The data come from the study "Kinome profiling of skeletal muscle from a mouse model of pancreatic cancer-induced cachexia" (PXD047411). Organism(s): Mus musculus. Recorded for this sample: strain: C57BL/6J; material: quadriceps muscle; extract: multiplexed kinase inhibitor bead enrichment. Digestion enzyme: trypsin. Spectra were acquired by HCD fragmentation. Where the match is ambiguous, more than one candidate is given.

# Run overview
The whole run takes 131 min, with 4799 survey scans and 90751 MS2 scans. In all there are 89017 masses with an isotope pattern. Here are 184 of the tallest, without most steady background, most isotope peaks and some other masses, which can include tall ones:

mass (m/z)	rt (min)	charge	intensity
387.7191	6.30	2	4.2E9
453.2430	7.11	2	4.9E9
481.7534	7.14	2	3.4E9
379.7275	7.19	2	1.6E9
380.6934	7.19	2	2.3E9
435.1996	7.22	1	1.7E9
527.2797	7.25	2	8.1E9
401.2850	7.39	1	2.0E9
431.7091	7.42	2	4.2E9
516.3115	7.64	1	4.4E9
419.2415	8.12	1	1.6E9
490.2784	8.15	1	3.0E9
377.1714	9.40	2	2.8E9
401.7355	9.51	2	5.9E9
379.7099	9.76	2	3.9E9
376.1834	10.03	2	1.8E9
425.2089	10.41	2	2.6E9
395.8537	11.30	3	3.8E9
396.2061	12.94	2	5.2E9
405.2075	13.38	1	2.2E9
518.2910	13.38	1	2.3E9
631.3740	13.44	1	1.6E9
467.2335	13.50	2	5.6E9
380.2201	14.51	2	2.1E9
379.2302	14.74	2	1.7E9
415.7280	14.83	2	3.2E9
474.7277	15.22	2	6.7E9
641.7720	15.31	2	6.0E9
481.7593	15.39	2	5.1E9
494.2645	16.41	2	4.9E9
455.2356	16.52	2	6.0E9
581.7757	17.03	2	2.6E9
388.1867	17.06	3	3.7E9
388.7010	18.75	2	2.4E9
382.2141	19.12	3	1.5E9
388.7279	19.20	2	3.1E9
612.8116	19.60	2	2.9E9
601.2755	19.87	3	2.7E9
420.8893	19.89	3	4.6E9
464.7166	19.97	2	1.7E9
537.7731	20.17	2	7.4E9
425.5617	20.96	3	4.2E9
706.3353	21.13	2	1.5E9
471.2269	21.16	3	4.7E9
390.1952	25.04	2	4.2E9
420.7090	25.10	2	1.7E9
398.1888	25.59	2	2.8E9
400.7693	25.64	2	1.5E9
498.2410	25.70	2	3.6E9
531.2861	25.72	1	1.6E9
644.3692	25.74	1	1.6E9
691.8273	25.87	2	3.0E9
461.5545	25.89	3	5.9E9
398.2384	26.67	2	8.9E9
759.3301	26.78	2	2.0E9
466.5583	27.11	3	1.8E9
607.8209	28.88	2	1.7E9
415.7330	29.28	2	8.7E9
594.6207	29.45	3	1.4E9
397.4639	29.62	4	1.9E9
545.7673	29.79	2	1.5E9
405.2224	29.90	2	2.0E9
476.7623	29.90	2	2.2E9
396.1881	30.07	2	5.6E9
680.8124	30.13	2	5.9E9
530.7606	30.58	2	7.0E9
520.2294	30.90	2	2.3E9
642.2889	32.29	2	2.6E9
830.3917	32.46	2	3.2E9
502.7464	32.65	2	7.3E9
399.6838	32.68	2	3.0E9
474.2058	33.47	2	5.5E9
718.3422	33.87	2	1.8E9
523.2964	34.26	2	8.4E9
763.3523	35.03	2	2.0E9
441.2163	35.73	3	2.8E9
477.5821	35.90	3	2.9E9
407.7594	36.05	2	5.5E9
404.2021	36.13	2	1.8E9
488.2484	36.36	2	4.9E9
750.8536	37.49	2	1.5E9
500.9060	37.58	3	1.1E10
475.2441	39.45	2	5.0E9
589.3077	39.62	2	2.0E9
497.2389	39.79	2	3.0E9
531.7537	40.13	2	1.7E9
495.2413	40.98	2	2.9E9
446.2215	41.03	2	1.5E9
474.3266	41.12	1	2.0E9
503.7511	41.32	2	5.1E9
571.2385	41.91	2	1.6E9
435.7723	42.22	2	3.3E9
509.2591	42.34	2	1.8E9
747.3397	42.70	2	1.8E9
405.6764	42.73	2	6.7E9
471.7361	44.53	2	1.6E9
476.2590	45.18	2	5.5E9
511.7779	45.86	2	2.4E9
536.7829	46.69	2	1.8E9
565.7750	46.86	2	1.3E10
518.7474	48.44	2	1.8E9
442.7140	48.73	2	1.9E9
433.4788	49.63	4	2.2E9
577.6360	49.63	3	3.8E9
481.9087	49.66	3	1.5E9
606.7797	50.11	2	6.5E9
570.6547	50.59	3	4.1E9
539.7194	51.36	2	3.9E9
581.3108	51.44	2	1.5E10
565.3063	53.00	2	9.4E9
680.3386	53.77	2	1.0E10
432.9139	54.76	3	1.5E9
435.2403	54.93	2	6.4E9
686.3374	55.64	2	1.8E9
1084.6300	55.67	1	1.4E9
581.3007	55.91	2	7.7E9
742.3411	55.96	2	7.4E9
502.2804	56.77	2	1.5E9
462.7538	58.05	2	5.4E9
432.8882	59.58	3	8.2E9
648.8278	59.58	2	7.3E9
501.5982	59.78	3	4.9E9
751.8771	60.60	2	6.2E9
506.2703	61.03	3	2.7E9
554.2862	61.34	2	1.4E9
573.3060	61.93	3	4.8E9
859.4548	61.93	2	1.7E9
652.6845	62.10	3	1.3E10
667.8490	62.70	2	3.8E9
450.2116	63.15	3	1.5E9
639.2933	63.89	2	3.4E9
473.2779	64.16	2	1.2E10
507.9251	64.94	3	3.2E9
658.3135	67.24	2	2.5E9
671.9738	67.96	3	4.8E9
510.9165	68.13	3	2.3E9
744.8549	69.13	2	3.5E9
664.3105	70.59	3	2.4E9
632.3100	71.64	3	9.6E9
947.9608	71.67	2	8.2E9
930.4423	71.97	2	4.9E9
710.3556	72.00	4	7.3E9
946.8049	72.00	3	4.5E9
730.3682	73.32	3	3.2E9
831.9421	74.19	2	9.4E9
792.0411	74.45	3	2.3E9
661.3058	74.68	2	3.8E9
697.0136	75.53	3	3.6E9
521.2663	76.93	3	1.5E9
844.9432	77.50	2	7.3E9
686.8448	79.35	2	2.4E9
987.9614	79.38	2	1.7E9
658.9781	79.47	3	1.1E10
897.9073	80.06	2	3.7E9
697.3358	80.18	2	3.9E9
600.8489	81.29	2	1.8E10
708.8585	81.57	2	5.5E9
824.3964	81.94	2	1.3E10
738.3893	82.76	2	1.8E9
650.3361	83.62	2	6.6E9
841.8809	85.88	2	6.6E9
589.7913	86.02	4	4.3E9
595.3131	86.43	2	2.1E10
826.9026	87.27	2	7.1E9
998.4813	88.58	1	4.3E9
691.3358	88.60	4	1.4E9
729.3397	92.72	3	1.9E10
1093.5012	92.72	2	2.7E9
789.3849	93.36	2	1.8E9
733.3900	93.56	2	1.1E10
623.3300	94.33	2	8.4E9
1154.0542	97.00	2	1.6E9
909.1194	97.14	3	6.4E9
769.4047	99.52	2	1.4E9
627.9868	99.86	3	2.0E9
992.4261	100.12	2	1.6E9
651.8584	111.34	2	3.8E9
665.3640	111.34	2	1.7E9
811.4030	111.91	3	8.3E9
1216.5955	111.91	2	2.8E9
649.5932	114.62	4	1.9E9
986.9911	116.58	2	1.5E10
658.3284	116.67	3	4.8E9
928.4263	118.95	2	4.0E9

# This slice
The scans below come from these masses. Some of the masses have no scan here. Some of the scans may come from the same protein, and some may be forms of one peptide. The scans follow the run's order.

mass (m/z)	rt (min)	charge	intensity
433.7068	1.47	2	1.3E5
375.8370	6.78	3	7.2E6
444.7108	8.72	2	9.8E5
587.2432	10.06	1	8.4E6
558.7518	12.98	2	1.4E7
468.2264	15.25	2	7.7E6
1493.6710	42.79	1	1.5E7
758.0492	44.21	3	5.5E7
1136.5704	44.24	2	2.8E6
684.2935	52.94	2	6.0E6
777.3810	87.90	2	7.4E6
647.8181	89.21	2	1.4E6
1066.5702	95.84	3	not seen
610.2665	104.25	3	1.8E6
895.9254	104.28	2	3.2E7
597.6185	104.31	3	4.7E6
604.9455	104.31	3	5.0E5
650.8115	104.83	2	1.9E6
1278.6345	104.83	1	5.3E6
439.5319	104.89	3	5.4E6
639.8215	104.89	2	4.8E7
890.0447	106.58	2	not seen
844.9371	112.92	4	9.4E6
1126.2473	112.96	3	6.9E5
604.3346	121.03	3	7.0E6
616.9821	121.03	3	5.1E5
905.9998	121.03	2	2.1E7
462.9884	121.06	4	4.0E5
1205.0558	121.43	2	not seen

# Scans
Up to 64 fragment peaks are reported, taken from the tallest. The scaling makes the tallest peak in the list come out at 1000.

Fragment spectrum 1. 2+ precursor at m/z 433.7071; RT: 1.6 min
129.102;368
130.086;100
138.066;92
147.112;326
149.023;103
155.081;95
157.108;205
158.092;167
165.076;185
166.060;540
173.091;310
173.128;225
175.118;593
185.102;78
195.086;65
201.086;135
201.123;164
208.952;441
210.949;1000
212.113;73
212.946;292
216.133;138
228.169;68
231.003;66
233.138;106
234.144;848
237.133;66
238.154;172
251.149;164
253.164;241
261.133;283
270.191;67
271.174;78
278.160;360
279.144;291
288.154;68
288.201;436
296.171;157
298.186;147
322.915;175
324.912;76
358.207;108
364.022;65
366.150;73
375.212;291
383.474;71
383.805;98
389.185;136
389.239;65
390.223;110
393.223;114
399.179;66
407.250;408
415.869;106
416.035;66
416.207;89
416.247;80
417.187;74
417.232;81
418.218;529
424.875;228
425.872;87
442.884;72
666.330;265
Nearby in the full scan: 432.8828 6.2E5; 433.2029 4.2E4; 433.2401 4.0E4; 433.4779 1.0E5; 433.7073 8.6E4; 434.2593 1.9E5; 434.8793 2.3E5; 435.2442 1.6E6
Annotation: 129.102 (y1-H2O) | 130.086 (y1-NH3) | 147.112 (y1) | 173.091 (a2) | 201.086 (b2) | 358.207 (y4) | 389.185 (y9-H2O^2) | 666.330 (y8)
Rank 1: AEGGGHGPGK
Match confidence: 90%

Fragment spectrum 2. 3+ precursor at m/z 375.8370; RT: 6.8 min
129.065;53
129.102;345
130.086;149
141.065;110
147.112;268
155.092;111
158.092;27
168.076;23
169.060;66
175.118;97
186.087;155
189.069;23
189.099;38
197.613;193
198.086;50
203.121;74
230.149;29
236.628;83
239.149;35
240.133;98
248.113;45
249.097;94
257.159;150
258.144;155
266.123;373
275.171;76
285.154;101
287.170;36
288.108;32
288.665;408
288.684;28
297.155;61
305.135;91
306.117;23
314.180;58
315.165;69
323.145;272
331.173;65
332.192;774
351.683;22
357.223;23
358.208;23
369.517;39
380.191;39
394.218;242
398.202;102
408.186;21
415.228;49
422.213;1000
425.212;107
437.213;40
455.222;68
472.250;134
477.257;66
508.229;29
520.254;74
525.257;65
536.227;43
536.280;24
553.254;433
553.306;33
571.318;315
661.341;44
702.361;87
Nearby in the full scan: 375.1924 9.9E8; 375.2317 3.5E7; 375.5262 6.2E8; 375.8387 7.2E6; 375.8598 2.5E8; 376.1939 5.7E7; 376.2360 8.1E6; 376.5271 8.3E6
Annotation: no assignments
Rank 1: no reliable match

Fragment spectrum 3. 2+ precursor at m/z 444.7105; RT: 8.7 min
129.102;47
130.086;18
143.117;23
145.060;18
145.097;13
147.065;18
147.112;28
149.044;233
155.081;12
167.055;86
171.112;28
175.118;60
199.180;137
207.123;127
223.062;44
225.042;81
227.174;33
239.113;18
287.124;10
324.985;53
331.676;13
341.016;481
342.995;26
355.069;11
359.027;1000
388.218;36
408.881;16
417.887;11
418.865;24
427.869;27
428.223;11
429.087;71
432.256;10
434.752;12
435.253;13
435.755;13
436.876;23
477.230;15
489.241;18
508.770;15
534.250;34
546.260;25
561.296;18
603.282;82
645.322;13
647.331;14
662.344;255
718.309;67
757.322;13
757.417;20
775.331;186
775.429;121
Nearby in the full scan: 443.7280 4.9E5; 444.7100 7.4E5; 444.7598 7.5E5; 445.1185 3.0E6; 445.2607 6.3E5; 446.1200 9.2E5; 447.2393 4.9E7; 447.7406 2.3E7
Annotation: 143.117 (a2) | 171.112 (b2) | 175.118 (y1) | 489.241 (y5) | 546.260 (y6) | 603.282 (y7) | 718.309 (y8) | 757.322 (y9-H2O) | 775.331 (y9)
Rank 1: IGDGGGAADR
Match confidence: 90%

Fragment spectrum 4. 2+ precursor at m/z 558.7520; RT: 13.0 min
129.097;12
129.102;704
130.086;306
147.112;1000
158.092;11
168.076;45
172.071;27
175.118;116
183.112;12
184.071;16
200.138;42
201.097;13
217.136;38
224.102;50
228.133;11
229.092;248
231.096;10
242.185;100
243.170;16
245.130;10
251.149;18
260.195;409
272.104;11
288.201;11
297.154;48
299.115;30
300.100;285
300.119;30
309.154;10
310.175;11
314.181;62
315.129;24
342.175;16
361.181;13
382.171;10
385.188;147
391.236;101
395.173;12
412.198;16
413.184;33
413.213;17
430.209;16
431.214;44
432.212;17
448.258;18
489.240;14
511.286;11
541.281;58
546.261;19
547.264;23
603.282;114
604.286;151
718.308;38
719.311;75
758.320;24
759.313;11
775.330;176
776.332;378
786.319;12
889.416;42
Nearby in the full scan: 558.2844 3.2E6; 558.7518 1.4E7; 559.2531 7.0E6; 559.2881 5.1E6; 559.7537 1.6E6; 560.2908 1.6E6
Compared with scan 3, this peptide measures about 228.08 Da heavier. Recurring here: that scan's y1, y5, y6, y7, y8 and y9.
Annotation: 158.092 (y1-NH3) | 175.118 (y1) | 201.097 (a3) | 229.092 (b3) | 314.181 (a4) | 342.175 (b4) | 361.181 (y3) | 382.171 (b5-NH3) | 489.240 (y5) | 546.261 (y6) | 603.282 (y7) | 718.308 (y8) | 775.330 (y9)
Rank 1: GGNIGDGGGAADR
Match confidence: 99%

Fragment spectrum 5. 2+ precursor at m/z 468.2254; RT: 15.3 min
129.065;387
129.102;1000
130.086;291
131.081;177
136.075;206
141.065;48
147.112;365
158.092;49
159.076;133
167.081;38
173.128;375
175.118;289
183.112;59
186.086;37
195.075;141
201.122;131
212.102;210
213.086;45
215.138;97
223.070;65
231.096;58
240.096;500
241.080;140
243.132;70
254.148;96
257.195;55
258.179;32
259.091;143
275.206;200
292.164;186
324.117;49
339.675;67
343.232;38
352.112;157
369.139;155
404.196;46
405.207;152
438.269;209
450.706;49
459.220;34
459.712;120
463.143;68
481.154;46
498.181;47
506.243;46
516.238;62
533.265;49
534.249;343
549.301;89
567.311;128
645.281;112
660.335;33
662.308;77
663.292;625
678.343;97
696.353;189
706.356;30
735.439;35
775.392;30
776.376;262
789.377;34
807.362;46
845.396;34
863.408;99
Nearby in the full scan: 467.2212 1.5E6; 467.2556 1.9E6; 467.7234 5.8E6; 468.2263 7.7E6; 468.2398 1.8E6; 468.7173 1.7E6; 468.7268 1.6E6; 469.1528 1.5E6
Annotation: 129.102 (y1-H2O) | 130.086 (y1-NH3) | 136.075 (immonium Y) | 147.112 (y1) | 212.102 (a2) | 223.070 (b2-NH3) | 240.096 (b2) | 257.195 (y2-H2O) | 258.179 (y2-NH3) | 275.206 (y2) | 339.675 (y5-H2O^2) | 352.112 (b3-NH3) | 369.139 (b3) | 404.196 (y6-NH3^2) | 438.269 (y3) | 459.220 (precursor-H2O^2) | 459.712 (precursor-NH3^2) | 481.154 (b4-NH3) | 498.181 (b4) | 549.301 (y4-H2O) | 567.311 (y4) | 678.343 (y5-H2O) | 696.353 (y5)
Rank 1: [Gln->pyro-Glu]-QQEEYKK
Match confidence: 99%

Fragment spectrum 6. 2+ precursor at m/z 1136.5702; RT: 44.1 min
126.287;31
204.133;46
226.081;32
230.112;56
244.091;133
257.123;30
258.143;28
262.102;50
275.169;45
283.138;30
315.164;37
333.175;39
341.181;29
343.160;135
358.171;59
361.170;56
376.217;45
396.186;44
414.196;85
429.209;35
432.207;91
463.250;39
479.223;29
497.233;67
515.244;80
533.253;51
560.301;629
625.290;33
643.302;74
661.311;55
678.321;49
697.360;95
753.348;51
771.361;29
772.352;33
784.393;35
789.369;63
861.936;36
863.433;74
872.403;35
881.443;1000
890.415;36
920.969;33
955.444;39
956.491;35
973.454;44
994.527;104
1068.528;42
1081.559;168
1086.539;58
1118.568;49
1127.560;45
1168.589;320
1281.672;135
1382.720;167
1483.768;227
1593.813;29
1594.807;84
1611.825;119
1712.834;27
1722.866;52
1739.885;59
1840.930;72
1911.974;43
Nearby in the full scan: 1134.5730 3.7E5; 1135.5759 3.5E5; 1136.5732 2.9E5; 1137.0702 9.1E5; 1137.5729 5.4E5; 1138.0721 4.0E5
Annotation: 204.133 (y2) | 230.112 (internal TQ) | 244.091 (b3-H2O) | 257.123 (internal QQ) | 258.143 (y3-NH3) | 262.102 (b3) | 275.169 (y3) | 333.175 (a4) | 343.160 (b4-H2O) | 358.171 (internal TQQ) | 361.170 (b4) | 376.217 (y4) | 414.196 (b5-H2O) | 429.209 (internal ATQQ) | 432.207 (b5) | 463.250 (y5) | 515.244 (b6-H2O) | 533.253 (b6) | 560.301 (y6) | 643.302 (b7-H2O) | 661.311 (b7) | 697.360 (y7) | 771.361 (b8-H2O) | 784.393 (y8) | 789.369 (b8) | 861.936 (y17-NH3^2) | 863.433 (y9-H2O) | 872.403 (b9-H2O) | 881.443 (y9) | 890.415 (b9) | 920.969 (y18^2) | 956.491 (y19^2) | 973.454 (b10-H2O) | 994.527 (y10) | 1081.559 (y11) | 1086.539 (b11-H2O) | 1127.560 (precursor-H2O^2) | 1168.589 (y12) | 1281.672 (y13) | 1382.720 (y14) | 1483.768 (y15) | 1593.813 (y16-H2O) | 1594.807 (y16-NH3) | 1611.825 (y16) | 1712.834 (b17) | 1722.866 (y17-NH3) | 1739.885 (y17) | 1840.930 (y18) | 1911.974 (y19)
Rank 1: SSSVATQQTTLSSIPSHPSTAGK
Match confidence: 99%

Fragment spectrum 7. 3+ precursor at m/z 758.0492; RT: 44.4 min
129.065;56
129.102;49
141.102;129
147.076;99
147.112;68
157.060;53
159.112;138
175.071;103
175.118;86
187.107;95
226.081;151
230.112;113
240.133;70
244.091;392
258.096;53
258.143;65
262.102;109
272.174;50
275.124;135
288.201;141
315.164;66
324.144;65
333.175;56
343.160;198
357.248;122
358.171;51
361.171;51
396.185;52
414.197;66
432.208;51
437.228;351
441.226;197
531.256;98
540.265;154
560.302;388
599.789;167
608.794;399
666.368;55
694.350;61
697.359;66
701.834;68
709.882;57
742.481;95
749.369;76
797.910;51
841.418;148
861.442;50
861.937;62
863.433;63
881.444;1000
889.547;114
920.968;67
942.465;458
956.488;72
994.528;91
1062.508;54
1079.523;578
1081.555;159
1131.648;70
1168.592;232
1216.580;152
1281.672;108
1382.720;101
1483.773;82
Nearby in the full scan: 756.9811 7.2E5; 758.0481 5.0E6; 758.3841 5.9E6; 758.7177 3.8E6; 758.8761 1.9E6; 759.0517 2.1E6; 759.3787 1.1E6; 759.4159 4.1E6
Same neutral mass as scan 6, in a different charge state and at about the same time. Recurring here: that scan's y10, y11, y12, y13, y14, y15, y18^2 and y19^2.
Annotation: 129.065 (internal AG) | 129.102 (y1-H2O) | 147.076 (a2) | 147.112 (y1) | 157.060 (b2-H2O) | 175.071 (b2) | 187.107 (y2-NH3) | 230.112 (internal TQ) | 244.091 (b3-H2O) | 258.143 (y3-NH3) | 262.102 (b3) | 333.175 (a4) | 343.160 (b4-H2O) | 358.171 (internal TQQ) | 361.171 (b4) | 414.197 (b5-H2O) | 432.208 (b5) | 441.226 (y9^2) | 560.302 (y6) | 697.359 (y7) | 797.910 (y16-NH3^2) | 861.442 (y17-H2O^2) | 861.937 (y17-NH3^2) | 863.433 (y9-H2O) | 881.444 (y9) | 920.968 (y18^2) | 956.488 (y19^2) | 994.528 (y10) | 1081.555 (y11) | 1168.592 (y12) | 1281.672 (y13) | 1382.720 (y14) | 1483.773 (y15)
Rank 1: SSSVATQQTTLSSIPSHPSTAGK
Match confidence: 99%

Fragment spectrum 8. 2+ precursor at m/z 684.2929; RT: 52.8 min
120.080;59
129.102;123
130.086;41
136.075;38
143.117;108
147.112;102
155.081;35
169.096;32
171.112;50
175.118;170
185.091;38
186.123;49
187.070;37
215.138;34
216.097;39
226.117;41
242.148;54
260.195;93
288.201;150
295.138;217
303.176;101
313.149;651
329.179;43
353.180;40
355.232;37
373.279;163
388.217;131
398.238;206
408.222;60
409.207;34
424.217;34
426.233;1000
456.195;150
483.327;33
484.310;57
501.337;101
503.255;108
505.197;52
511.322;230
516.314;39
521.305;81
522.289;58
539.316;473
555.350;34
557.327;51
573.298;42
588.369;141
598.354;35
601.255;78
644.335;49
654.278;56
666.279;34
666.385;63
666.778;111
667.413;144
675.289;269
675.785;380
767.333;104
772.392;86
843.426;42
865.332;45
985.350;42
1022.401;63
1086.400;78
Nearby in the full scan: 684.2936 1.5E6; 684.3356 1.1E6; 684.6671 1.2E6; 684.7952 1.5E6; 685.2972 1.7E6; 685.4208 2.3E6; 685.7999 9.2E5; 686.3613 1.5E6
Annotation: no assignments
Rank 1: unassigned

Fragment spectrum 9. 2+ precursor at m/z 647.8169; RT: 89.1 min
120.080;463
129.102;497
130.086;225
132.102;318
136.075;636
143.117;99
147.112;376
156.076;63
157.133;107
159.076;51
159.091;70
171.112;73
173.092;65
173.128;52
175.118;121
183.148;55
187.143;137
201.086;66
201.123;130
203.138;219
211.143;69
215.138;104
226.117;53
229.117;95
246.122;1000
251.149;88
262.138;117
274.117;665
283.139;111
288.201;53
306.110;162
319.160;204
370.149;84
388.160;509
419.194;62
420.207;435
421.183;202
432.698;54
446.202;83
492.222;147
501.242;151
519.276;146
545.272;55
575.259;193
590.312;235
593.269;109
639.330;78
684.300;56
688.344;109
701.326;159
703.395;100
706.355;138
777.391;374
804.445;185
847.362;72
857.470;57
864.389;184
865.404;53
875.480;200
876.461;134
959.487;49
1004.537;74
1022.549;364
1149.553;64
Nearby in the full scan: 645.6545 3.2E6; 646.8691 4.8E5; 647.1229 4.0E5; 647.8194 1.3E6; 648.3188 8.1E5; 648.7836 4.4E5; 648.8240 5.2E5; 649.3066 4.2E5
Annotation: 132.102 (y1) | 136.075 (immonium Y) | 159.076 (b2) | 203.138 (y2) | 306.110 (b3) | 419.194 (b4) | 684.300 (b7-NH3) | 701.326 (b7) | 847.362 (b8-NH3) | 864.389 (b8)
Rank 1: TGM[Oxidation]LPANYVEAI
Match confidence: 99%

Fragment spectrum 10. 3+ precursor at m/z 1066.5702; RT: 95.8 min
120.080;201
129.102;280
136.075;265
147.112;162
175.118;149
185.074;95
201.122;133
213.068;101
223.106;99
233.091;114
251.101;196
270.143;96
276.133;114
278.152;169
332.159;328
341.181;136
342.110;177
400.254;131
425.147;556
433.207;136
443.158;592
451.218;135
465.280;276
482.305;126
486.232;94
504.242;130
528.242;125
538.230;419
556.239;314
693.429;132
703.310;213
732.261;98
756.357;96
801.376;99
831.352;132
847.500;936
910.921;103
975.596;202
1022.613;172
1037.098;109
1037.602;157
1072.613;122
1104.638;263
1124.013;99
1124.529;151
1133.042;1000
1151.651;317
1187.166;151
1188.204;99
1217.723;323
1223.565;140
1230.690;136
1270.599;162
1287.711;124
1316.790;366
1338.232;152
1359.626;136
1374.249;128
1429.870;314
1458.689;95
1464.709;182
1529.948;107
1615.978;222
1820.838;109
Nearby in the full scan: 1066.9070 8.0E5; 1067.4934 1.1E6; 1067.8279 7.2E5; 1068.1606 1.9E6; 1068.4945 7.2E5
Annotation: no assignments
Rank 1: not identified
Part of the spectrum fits: YSVTATNSAGTATENLSVIVLEKPGPPVGPVK, charge 3, m/z 1066.24; its peaks: 147.112 (y1) | 251.101 (b2) | 400.254 (y4) | 451.218 (b4) | 693.429 (y7) | 847.500 (y9) | 975.596 (y10) | 1104.638 (y11) | 1124.529 (b12) | 1217.723 (y12) | 1316.790 (y13) | 1429.870 (y14) | 1615.978 (y16)

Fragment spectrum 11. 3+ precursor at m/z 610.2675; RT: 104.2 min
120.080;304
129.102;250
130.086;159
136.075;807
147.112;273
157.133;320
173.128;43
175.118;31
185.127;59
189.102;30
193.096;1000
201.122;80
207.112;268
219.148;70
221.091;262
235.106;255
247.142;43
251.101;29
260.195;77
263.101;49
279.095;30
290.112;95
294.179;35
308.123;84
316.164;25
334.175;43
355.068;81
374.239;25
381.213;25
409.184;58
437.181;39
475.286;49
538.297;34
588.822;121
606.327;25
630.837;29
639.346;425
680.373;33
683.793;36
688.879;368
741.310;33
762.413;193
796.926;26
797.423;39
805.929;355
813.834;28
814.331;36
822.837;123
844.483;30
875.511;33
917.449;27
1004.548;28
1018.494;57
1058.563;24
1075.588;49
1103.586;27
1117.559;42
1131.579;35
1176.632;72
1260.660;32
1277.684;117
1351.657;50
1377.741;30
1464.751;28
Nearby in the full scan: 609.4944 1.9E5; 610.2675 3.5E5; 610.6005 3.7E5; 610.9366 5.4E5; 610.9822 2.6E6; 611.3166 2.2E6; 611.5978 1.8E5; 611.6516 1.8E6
Annotation: 120.080 (immonium F) | 129.102 (y1-H2O) | 130.086 (y1-NH3) | 136.075 (immonium Y) | 147.112 (y1) | 157.133 (a2) | 185.127 (b2) | 294.179 (y2) | 316.164 (internal VSF-H2O) | 334.175 (internal VSF) | 381.213 (y3) | 683.793 (y12^2) | 741.310 (y13^2) | 813.834 (y14-H2O^2) | 814.331 (y14-NH3^2) | 822.837 (y14^2)
Rank 1: AIYDYIAADADEVSFK + a calcium ion in place of two protons (+37.947 Da) (site open)
Match confidence: 40%

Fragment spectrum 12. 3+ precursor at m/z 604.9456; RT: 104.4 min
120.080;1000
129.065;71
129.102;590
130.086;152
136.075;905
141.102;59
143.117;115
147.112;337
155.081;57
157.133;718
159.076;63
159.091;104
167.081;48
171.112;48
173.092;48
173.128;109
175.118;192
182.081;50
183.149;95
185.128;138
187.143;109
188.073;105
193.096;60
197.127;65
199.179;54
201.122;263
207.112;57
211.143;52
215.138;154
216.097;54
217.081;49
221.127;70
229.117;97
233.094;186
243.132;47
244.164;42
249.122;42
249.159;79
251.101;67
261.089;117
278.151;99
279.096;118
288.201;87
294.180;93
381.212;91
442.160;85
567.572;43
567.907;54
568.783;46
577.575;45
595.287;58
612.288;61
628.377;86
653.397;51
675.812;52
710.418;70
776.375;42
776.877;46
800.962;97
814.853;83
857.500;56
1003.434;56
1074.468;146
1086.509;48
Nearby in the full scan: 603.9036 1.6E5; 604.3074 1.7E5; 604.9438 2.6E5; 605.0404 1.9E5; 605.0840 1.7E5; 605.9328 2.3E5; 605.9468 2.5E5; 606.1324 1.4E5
Annotation: 120.080 (immonium F) | 129.102 (y1-H2O) | 130.086 (y1-NH3) | 136.075 (immonium Y) | 147.112 (y1) | 157.133 (a2) | 185.128 (b2) | 201.122 (internal EV-CO) | 229.117 (internal EV) | 251.101 (internal YD-CO) | 279.096 (internal YD) | 294.180 (y2) | 381.212 (y3) | 442.160 (internal YDY) | 675.812 (y12^2) | 814.853 (y14^2) | 1003.434 (y9) | 1074.468 (y10)
Rank 1: AIYDYIAADADEVSFK plus a sodium ion in place of a proton (+21.982 Da), site not determined
Match confidence: 40%

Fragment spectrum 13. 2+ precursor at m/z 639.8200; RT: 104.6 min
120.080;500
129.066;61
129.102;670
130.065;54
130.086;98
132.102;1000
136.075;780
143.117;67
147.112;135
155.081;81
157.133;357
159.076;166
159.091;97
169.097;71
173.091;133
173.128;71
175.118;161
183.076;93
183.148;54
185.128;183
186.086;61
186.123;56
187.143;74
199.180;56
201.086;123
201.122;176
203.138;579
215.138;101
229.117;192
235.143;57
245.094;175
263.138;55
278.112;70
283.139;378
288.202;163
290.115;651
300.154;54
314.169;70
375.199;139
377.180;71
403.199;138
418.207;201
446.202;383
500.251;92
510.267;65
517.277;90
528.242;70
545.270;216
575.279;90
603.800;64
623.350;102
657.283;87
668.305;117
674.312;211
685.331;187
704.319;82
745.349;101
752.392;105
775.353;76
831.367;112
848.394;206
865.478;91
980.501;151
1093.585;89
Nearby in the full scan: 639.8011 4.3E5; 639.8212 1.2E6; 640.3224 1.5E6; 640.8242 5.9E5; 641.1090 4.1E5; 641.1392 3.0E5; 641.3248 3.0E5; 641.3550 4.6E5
Relative to scan 9, this peptide measures about 15.99 Da lighter. The peaks in common include scan 9's b2, y1 and y2. Shifted by that mass: that scan's b3 to 290.115, b4 to 403.199, b7 to 685.331, b8 to 848.394.
Annotation: 132.102 (y1) | 136.075 (immonium Y) | 159.076 (b2) | 185.128 (y2-H2O) | 203.138 (y2) | 283.139 (internal PAN) | 290.115 (b3) | 300.154 (internal VEA) | 314.169 (y3-H2O) | 377.180 (internal NYV) | 403.199 (b4) | 446.202 (internal PANY) | 500.251 (b5) | 545.270 (internal PANYV) | 668.305 (b7-NH3) | 674.312 (internal PANYVE) | 685.331 (b7) | 831.367 (b8-NH3) | 848.394 (b8)
Rank 1: TGMLPANYVEAI
Match confidence: 99%

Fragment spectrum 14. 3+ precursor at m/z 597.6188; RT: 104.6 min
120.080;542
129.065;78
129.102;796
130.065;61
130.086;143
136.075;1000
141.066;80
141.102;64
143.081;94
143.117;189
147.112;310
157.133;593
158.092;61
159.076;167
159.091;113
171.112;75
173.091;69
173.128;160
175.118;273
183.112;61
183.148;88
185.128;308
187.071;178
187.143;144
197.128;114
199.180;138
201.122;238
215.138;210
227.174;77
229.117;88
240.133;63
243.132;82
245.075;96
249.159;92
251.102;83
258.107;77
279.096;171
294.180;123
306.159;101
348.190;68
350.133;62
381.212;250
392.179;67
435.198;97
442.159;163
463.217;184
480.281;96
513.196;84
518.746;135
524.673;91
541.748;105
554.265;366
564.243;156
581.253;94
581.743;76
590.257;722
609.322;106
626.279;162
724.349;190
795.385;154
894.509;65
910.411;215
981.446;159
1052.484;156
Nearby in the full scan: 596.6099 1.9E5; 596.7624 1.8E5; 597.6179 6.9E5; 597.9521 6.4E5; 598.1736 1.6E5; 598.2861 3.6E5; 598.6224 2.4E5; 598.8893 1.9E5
Annotation: 120.080 (immonium F) | 129.102 (y1-H2O) | 130.086 (y1-NH3) | 136.075 (immonium Y) | 143.081 (internal AA) | 147.112 (y1) | 157.133 (a2) | 159.076 (internal AD-CO) | 185.128 (b2) | 187.071 (internal AD) | 201.122 (internal EV-CO) | 229.117 (internal EV) | 245.075 (internal DE) | 251.102 (internal YD-CO) | 258.107 (internal AAD) | 279.096 (internal YD) | 294.180 (y2) | 348.190 (b3) | 381.212 (y3) | 392.179 (internal IYD) | 442.159 (internal YDY) | 463.217 (b4) | 480.281 (y4) | 609.322 (y5) | 626.279 (b5) | 724.349 (y6) | 795.385 (y7) | 910.411 (y8) | 981.446 (y9) | 1052.484 (y10)
Rank 1: AIYDYIAADADEVSFK
Match confidence: 99%

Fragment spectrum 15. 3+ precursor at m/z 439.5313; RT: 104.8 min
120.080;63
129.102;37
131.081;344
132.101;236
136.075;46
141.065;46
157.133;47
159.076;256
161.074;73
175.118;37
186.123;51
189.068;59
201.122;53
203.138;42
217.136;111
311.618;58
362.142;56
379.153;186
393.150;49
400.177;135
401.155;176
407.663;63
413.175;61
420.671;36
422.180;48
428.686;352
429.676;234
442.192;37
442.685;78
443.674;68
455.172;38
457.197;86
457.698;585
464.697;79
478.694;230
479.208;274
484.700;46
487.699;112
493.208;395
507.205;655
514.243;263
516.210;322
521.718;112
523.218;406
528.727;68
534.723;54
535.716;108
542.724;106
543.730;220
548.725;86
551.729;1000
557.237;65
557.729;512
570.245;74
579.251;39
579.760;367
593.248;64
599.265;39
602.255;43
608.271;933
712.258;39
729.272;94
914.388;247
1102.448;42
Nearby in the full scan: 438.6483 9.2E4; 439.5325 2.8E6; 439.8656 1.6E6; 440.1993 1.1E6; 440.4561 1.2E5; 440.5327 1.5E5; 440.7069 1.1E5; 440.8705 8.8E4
Annotation: 131.081 (a2) | 132.101 (y1) | 136.075 (immonium Y) | 141.065 (b2-H2O) | 159.076 (b2) | 203.138 (y2) | 729.272 (y6-NH3) | 914.388 (y8)
Rank 1: TGMLPANYVEAI, carrying a calcium ion in place of two protons (+37.947 Da) at an undetermined site
Match confidence: 40%

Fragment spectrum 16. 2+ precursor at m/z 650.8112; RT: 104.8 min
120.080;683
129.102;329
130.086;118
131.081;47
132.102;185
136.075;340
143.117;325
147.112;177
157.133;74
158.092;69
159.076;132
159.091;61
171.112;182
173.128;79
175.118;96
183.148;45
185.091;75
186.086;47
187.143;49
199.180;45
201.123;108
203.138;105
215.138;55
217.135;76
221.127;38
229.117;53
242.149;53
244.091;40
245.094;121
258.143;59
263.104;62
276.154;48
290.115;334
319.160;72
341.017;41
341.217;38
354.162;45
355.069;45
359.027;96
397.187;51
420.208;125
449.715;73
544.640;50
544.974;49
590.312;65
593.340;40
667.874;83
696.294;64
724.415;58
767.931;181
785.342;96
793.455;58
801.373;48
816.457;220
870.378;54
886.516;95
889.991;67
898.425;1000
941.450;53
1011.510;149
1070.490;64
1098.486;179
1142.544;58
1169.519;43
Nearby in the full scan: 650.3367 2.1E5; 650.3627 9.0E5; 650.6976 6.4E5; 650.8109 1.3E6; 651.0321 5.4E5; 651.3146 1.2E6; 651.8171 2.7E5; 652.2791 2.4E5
Compared with scan 13, this peptide measures about 21.98 Da heavier. The peaks in common include that scan's b2, b3, y1 and y2.
Annotation: 131.081 (a2) | 132.102 (y1) | 136.075 (immonium Y) | 159.076 (b2) | 203.138 (y2) | 290.115 (b3) | 354.162 (y3) | 696.294 (internal PANYVE[Cation:Na]) | 801.373 (y7) | 898.425 (y8) | 1011.510 (y9) | 1070.490 (a10) | 1098.486 (b10) | 1142.544 (y10) | 1169.519 (b11)
Rank 1: TGMLPANYVEAI with a sodium ion in place of a proton (+21.982 Da); the site is not settled
Match confidence: 90%

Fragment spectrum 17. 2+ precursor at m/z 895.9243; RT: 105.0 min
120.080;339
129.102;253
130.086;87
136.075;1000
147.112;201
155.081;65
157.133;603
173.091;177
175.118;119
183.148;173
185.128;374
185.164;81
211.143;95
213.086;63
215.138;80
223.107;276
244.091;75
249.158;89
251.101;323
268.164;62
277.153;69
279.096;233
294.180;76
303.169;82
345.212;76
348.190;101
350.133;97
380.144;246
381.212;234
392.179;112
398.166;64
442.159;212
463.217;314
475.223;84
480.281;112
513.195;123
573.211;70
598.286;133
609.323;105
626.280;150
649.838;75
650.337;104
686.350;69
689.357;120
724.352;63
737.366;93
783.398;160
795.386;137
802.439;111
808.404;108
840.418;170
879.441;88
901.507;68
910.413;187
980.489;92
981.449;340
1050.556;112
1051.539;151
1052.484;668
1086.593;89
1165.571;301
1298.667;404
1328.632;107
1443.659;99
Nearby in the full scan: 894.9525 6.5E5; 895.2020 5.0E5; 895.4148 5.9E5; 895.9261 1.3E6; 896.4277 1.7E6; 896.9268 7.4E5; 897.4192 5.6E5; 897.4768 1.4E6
Same neutral mass as scan 14, in a different charge state and at about the same time. Shared peaks include that scan's y3, y4, y5, y6, y7, y8, y9 and y10.
Annotation: 120.080 (immonium F) | 129.102 (y1-H2O) | 130.086 (y1-NH3) | 136.075 (immonium Y) | 147.112 (y1) | 157.133 (a2) | 185.128 (b2) | 251.101 (internal YD-CO) | 277.153 (y2-NH3) | 279.096 (internal YD) | 294.180 (y2) | 348.190 (b3) | 381.212 (y3) | 392.179 (internal IYD) | 442.159 (internal YDY) | 463.217 (b4) | 480.281 (y4) | 598.286 (a5) | 609.323 (y5) | 626.280 (b5) | 724.352 (y6) | 795.386 (y7) | 910.413 (y8) | 981.449 (y9) | 1052.484 (y10) | 1165.571 (y11) | 1328.632 (y12) | 1443.659 (y13)
Rank 1: AIYDYIAADADEVSFK
Match confidence: 99%

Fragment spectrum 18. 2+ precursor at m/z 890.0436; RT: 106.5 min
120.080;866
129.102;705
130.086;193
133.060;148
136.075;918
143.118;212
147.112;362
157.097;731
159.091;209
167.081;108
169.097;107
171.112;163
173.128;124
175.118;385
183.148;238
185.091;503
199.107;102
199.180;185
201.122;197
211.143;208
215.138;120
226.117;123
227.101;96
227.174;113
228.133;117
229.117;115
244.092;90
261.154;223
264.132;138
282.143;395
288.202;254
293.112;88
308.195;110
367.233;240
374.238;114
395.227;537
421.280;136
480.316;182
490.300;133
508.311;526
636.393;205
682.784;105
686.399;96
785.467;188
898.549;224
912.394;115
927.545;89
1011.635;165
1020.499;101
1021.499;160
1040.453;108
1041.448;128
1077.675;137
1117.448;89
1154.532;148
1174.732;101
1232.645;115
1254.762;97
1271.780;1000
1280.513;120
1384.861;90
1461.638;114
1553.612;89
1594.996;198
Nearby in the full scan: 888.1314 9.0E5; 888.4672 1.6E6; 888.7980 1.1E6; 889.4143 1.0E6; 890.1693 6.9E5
Annotation: 129.102 (y1-H2O) | 130.086 (y1-NH3) | 147.112 (y1) | 157.097 (a2) | 167.081 (b2-H2O) | 185.091 (b2) | 261.154 (y2) | 264.132 (b3-H2O) | 282.143 (b3) | 308.195 (internal PPI) | 367.233 (a4) | 374.238 (y3) | 395.227 (b4) | 421.280 (internal PPIL) | 480.316 (a5) | 490.300 (b5-H2O) | 508.311 (b5) | 636.393 (y11^2) | 686.399 (internal PPHLLQ) | 1077.675 (y9) | 1174.732 (y10) | 1254.762 (y11-NH3) | 1271.780 (y11) | 1384.861 (y12) | 1594.996 (y14)
Rank 1: SPPILPPHLLQVILNK
Match confidence: 98%

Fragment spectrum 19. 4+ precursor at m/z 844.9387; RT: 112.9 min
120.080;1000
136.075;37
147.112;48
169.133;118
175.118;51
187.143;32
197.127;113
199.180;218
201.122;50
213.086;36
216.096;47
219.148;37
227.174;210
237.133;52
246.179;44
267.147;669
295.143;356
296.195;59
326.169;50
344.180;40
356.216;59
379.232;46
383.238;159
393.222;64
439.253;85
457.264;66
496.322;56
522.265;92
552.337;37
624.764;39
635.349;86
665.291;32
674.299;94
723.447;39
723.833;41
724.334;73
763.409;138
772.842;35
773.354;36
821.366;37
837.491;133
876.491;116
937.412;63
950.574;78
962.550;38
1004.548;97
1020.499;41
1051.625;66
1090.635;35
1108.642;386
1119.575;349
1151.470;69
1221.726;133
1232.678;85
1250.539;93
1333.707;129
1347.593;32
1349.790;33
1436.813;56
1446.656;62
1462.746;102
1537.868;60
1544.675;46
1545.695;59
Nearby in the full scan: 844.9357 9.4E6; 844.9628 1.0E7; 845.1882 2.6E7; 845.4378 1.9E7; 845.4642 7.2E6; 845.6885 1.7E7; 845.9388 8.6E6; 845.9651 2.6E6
Annotation: 120.080 (immonium F) | 147.112 (y1) | 169.133 (internal PV-CO) | 197.127 (internal PV) | 201.122 (internal VT) | 213.086 (internal DP) | 216.096 (internal SQ) | 237.133 (internal VH) | 246.179 (y2) | 267.147 (a2) | 295.143 (b2) | 296.195 (internal PVV) | 326.169 (internal EPV) | 383.238 (y3) | 496.322 (y4) | 723.447 (y6) | 772.842 (b13^2) | 821.366 (b14^2) | 837.491 (y7) | 950.574 (y8) | 1051.625 (y9) | 1090.635 (y10-H2O) | 1108.642 (y10) | 1221.726 (y11) | 1333.707 (y24-NH3^2) | 1349.790 (y12) | 1436.813 (y13) | 1537.868 (y14) | 1544.675 (b13)
Rank 1: FFVDGQWVHDPSEPVVTSQLGTINNLIHVK
Match confidence: 99%
Likely interfering peptide: LLETIDQLQLEFAR, charge 2, m/z 844.96; its peaks: 175.118 (y1) | 227.174 (b2) | 356.216 (b3) | 393.222 (y3) | 457.264 (b4) | 522.265 (y4) | 635.349 (y5) | 763.409 (y6) | 876.491 (y7) | 1004.548 (y8) | 1119.575 (y9) | 1462.746 (y12)

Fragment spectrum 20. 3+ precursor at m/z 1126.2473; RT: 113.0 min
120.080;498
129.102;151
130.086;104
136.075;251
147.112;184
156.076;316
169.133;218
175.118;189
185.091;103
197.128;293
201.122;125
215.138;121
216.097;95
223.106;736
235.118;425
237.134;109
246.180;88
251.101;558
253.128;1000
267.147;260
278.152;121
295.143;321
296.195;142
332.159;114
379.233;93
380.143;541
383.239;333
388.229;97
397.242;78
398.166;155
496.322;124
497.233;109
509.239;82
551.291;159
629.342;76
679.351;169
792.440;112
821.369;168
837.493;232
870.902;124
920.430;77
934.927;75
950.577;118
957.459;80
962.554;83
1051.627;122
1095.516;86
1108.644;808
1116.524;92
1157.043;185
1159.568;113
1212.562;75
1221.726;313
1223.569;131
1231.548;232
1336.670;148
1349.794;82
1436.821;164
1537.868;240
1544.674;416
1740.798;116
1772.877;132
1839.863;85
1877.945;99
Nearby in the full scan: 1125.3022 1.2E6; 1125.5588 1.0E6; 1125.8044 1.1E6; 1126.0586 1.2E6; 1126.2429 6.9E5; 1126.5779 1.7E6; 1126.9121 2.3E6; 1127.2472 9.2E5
The same neutral mass as scan 19, at another charge and at about the same time. Recurring here: that scan's y7, y8, y9, y10, y11, y12, y13 and y14.
Annotation: 120.080 (immonium F) | 129.102 (y1-H2O) | 130.086 (y1-NH3) | 147.112 (y1) | 169.133 (internal PV-CO) | 185.091 (internal PS) | 197.128 (internal PV) | 201.122 (internal VT) | 215.138 (internal TI) | 216.097 (internal SQ) | 237.134 (internal VH) | 246.180 (y2) | 267.147 (a2) | 295.143 (b2) | 296.195 (internal PVV) | 383.239 (y3) | 397.242 (internal PVVT) | 496.322 (y4) | 509.239 (b4) | 821.369 (b14^2) | 837.493 (y7) | 870.902 (b15^2) | 920.430 (b16^2) | 950.577 (y8) | 1051.627 (y9) | 1108.644 (y10) | 1116.524 (b9) | 1221.726 (y11) | 1231.548 (b10) | 1349.794 (y12) | 1436.821 (y13) | 1537.868 (y14) | 1544.674 (b13) | 1740.798 (b15) | 1839.863 (b16)
Rank 1: FFVDGQWVHDPSEPVVTSQLGTINNLIHVK
Match confidence: 99%

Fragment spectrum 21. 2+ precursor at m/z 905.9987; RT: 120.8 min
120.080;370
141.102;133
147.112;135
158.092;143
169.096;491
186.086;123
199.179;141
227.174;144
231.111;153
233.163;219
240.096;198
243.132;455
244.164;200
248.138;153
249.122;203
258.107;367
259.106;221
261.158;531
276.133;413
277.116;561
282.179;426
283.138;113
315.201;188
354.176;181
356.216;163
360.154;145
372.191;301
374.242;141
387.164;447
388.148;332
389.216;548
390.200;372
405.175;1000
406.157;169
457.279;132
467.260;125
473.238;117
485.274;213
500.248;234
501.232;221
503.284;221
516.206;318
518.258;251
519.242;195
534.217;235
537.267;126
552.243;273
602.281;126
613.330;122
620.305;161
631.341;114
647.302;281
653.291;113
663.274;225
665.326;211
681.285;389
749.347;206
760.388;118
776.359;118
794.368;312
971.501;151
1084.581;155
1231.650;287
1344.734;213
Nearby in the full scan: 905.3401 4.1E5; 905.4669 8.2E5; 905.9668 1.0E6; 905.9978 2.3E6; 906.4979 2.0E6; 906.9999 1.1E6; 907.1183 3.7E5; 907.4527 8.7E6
Annotation: 120.080 (immonium F) | 147.112 (y1) | 158.092 (a2) | 186.086 (b2) | 244.164 (y2) | 283.138 (b3) | 315.201 (y3) | 354.176 (b4) | 467.260 (b5) | 971.501 (y9) | 1231.650 (y11) | 1344.734 (y12)
Rank 1: NAPAIIFIDELDAIAPK
Match confidence: 99%

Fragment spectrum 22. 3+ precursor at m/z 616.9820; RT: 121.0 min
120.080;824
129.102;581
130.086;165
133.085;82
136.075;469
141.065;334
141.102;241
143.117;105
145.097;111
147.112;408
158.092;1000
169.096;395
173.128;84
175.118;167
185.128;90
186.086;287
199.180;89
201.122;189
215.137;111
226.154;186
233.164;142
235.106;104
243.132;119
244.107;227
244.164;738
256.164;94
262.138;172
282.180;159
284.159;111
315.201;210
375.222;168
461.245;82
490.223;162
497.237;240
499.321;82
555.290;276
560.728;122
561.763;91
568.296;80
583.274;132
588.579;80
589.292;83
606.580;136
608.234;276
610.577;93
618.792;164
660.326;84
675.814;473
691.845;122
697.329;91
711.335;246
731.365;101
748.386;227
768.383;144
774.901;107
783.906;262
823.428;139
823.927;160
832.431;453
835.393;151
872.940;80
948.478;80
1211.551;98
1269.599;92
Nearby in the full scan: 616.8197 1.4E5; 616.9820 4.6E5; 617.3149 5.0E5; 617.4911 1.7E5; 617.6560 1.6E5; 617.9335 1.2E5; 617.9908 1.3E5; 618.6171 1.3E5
Against scan 21, this peptide measures about 37.94 Da heavier. The peaks in common include scan 21's b2, y1, y2 and y3. Shifted by that mass: that scan's y11 to 1269.599.
Annotation: 120.080 (immonium F) | 129.102 (y1-H2O) | 130.086 (y1-NH3) | 141.102 (internal AP-CO) | 147.112 (y1) | 158.092 (a2) | 169.096 (internal AP) | 185.128 (internal AI) | 186.086 (b2) | 215.137 (internal EL-CO) | 226.154 (y2-H2O) | 243.132 (internal EL) | 244.164 (y2) | 256.164 (internal AIA) | 282.180 (internal PAI) | 315.201 (y3) | 499.321 (y5) | 555.290 (y15^3) | 561.763 (y10^2) | 691.845 (y12^2) | 748.386 (y13^2) | 774.901 (y14-H2O^2) | 783.906 (y14^2) | 823.428 (y15-H2O^2) | 823.927 (y15-H2O^2 13C) | 832.431 (y15^2) | 1269.599 (y11)
Rank 1: NAPAIIFIDELDAIAPK + a calcium ion in place of two protons (+37.947 Da) (site open)
Match confidence: 90%

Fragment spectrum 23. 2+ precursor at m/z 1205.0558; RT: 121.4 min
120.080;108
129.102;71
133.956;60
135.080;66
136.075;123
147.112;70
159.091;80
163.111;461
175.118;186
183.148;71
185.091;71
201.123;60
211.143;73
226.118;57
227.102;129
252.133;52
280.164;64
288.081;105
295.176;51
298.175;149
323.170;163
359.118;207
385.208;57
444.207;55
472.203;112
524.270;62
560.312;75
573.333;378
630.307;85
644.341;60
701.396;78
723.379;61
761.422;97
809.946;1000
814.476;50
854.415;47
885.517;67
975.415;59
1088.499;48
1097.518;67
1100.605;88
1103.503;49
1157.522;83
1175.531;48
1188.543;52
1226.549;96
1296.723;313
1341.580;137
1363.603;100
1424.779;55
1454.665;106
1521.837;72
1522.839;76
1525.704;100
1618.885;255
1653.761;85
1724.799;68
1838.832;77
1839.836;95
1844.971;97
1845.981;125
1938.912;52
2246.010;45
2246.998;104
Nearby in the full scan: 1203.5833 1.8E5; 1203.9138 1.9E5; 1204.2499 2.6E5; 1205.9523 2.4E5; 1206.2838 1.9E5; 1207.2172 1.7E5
Annotation: 136.075 (immonium Y) | 159.091 (immonium W) | 175.118 (y1) | 288.081 (b3) | 359.118 (b4) | 444.207 (a5) | 472.203 (b5) | 560.312 (y5) | 723.379 (y6) | 854.415 (y7) | 1097.518 (y9) | 1226.549 (y10) | 1341.580 (y11) | 1454.665 (y12) | 1525.704 (y13) | 1653.761 (y14) | 1724.799 (y15) | 1838.832 (y16) | 1839.836 (y16 13C)
Rank 1: DGDAIVNAQAIDEGWMYGTVQR
Match confidence: 99%

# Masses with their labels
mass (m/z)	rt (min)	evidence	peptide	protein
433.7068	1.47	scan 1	AEGGGHGPGK	Prkab2
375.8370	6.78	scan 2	unknown	-
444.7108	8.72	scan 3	IGDGGGAADR	Vcp
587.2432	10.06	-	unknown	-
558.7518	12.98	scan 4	GGNIGDGGGAADR	Vcp
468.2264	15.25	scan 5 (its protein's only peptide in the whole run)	[Gln->pyro-Glu]-QQEEYKK	Uba5 (rests on one peptide)
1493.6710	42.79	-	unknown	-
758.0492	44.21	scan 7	SSSVATQQTTLSSIPSHPSTAGK	Neb
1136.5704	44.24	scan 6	SSSVATQQTTLSSIPSHPSTAGK	Neb
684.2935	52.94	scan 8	unknown	-
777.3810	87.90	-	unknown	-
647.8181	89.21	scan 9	TGM[Oxidation]LPANYVEAI	Neb
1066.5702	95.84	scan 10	unknown	-
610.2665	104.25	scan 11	AIYDYIAADADEVSFK, carrying a calcium ion in place of two protons (+37.947 Da) at an undetermined site (only a guess)	Neb, if the peptide is right
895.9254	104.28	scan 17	AIYDYIAADADEVSFK	Neb
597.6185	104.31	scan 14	AIYDYIAADADEVSFK	Neb
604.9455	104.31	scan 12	AIYDYIAADADEVSFK + a sodium ion in place of a proton (+21.982 Da) (site open) (only a guess)	Neb, if the peptide is right
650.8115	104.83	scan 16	TGMLPANYVEAI + a sodium ion in place of a proton (+21.982 Da) (site open)	Neb
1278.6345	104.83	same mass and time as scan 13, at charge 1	TGMLPANYVEAI	Neb
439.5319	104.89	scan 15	TGMLPANYVEAI with a calcium ion in place of two protons (+37.947 Da) (unlocalised) (only a guess)	Neb, if the peptide is right
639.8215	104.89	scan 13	TGMLPANYVEAI	Neb
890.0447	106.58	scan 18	SPPILPPHLLQVILNK	Prkab2
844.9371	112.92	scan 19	FFVDGQWVHDPSEPVVTSQLGTINNLIHVK	Prkab2
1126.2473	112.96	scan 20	FFVDGQWVHDPSEPVVTSQLGTINNLIHVK	Prkab2
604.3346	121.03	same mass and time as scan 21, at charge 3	NAPAIIFIDELDAIAPK	Vcp
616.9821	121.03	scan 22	NAPAIIFIDELDAIAPK + a calcium ion in place of two protons (+37.947 Da) (site open)	Vcp
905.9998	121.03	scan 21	NAPAIIFIDELDAIAPK	Vcp
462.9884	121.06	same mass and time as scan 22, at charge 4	NAPAIIFIDELDAIAPK with a calcium ion in place of two protons (+37.947 Da); the site is not settled	Vcp
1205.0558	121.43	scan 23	DGDAIVNAQAIDEGWMYGTVQR	Neb

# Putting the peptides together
- Scans 1, 18, 19 and 20: 3 peptides of 5'-AMP-activated protein kinase subunit beta-2 (Prkab2, Q6PAM0). These scans cover residues 21-30, 126-155 and 203-218 of its 271 residues.
- Scans 3, 4, 21 and 22: 3 peptides of Transitional endoplasmic reticulum ATPase (Vcp, Q01853). These scans cover residues 296-312 and 587-599 of its 806 residues.
- Scans 6, 7, 9, 13, 14, 16, 17 and 23: 4 peptides of Nebulin (Neb, A0A571BF58). These scans cover residues 7445-7467, 7471-7508 and 7512-7523 of its 7523 residues. Scans 11, 12 and 15 may belong here too.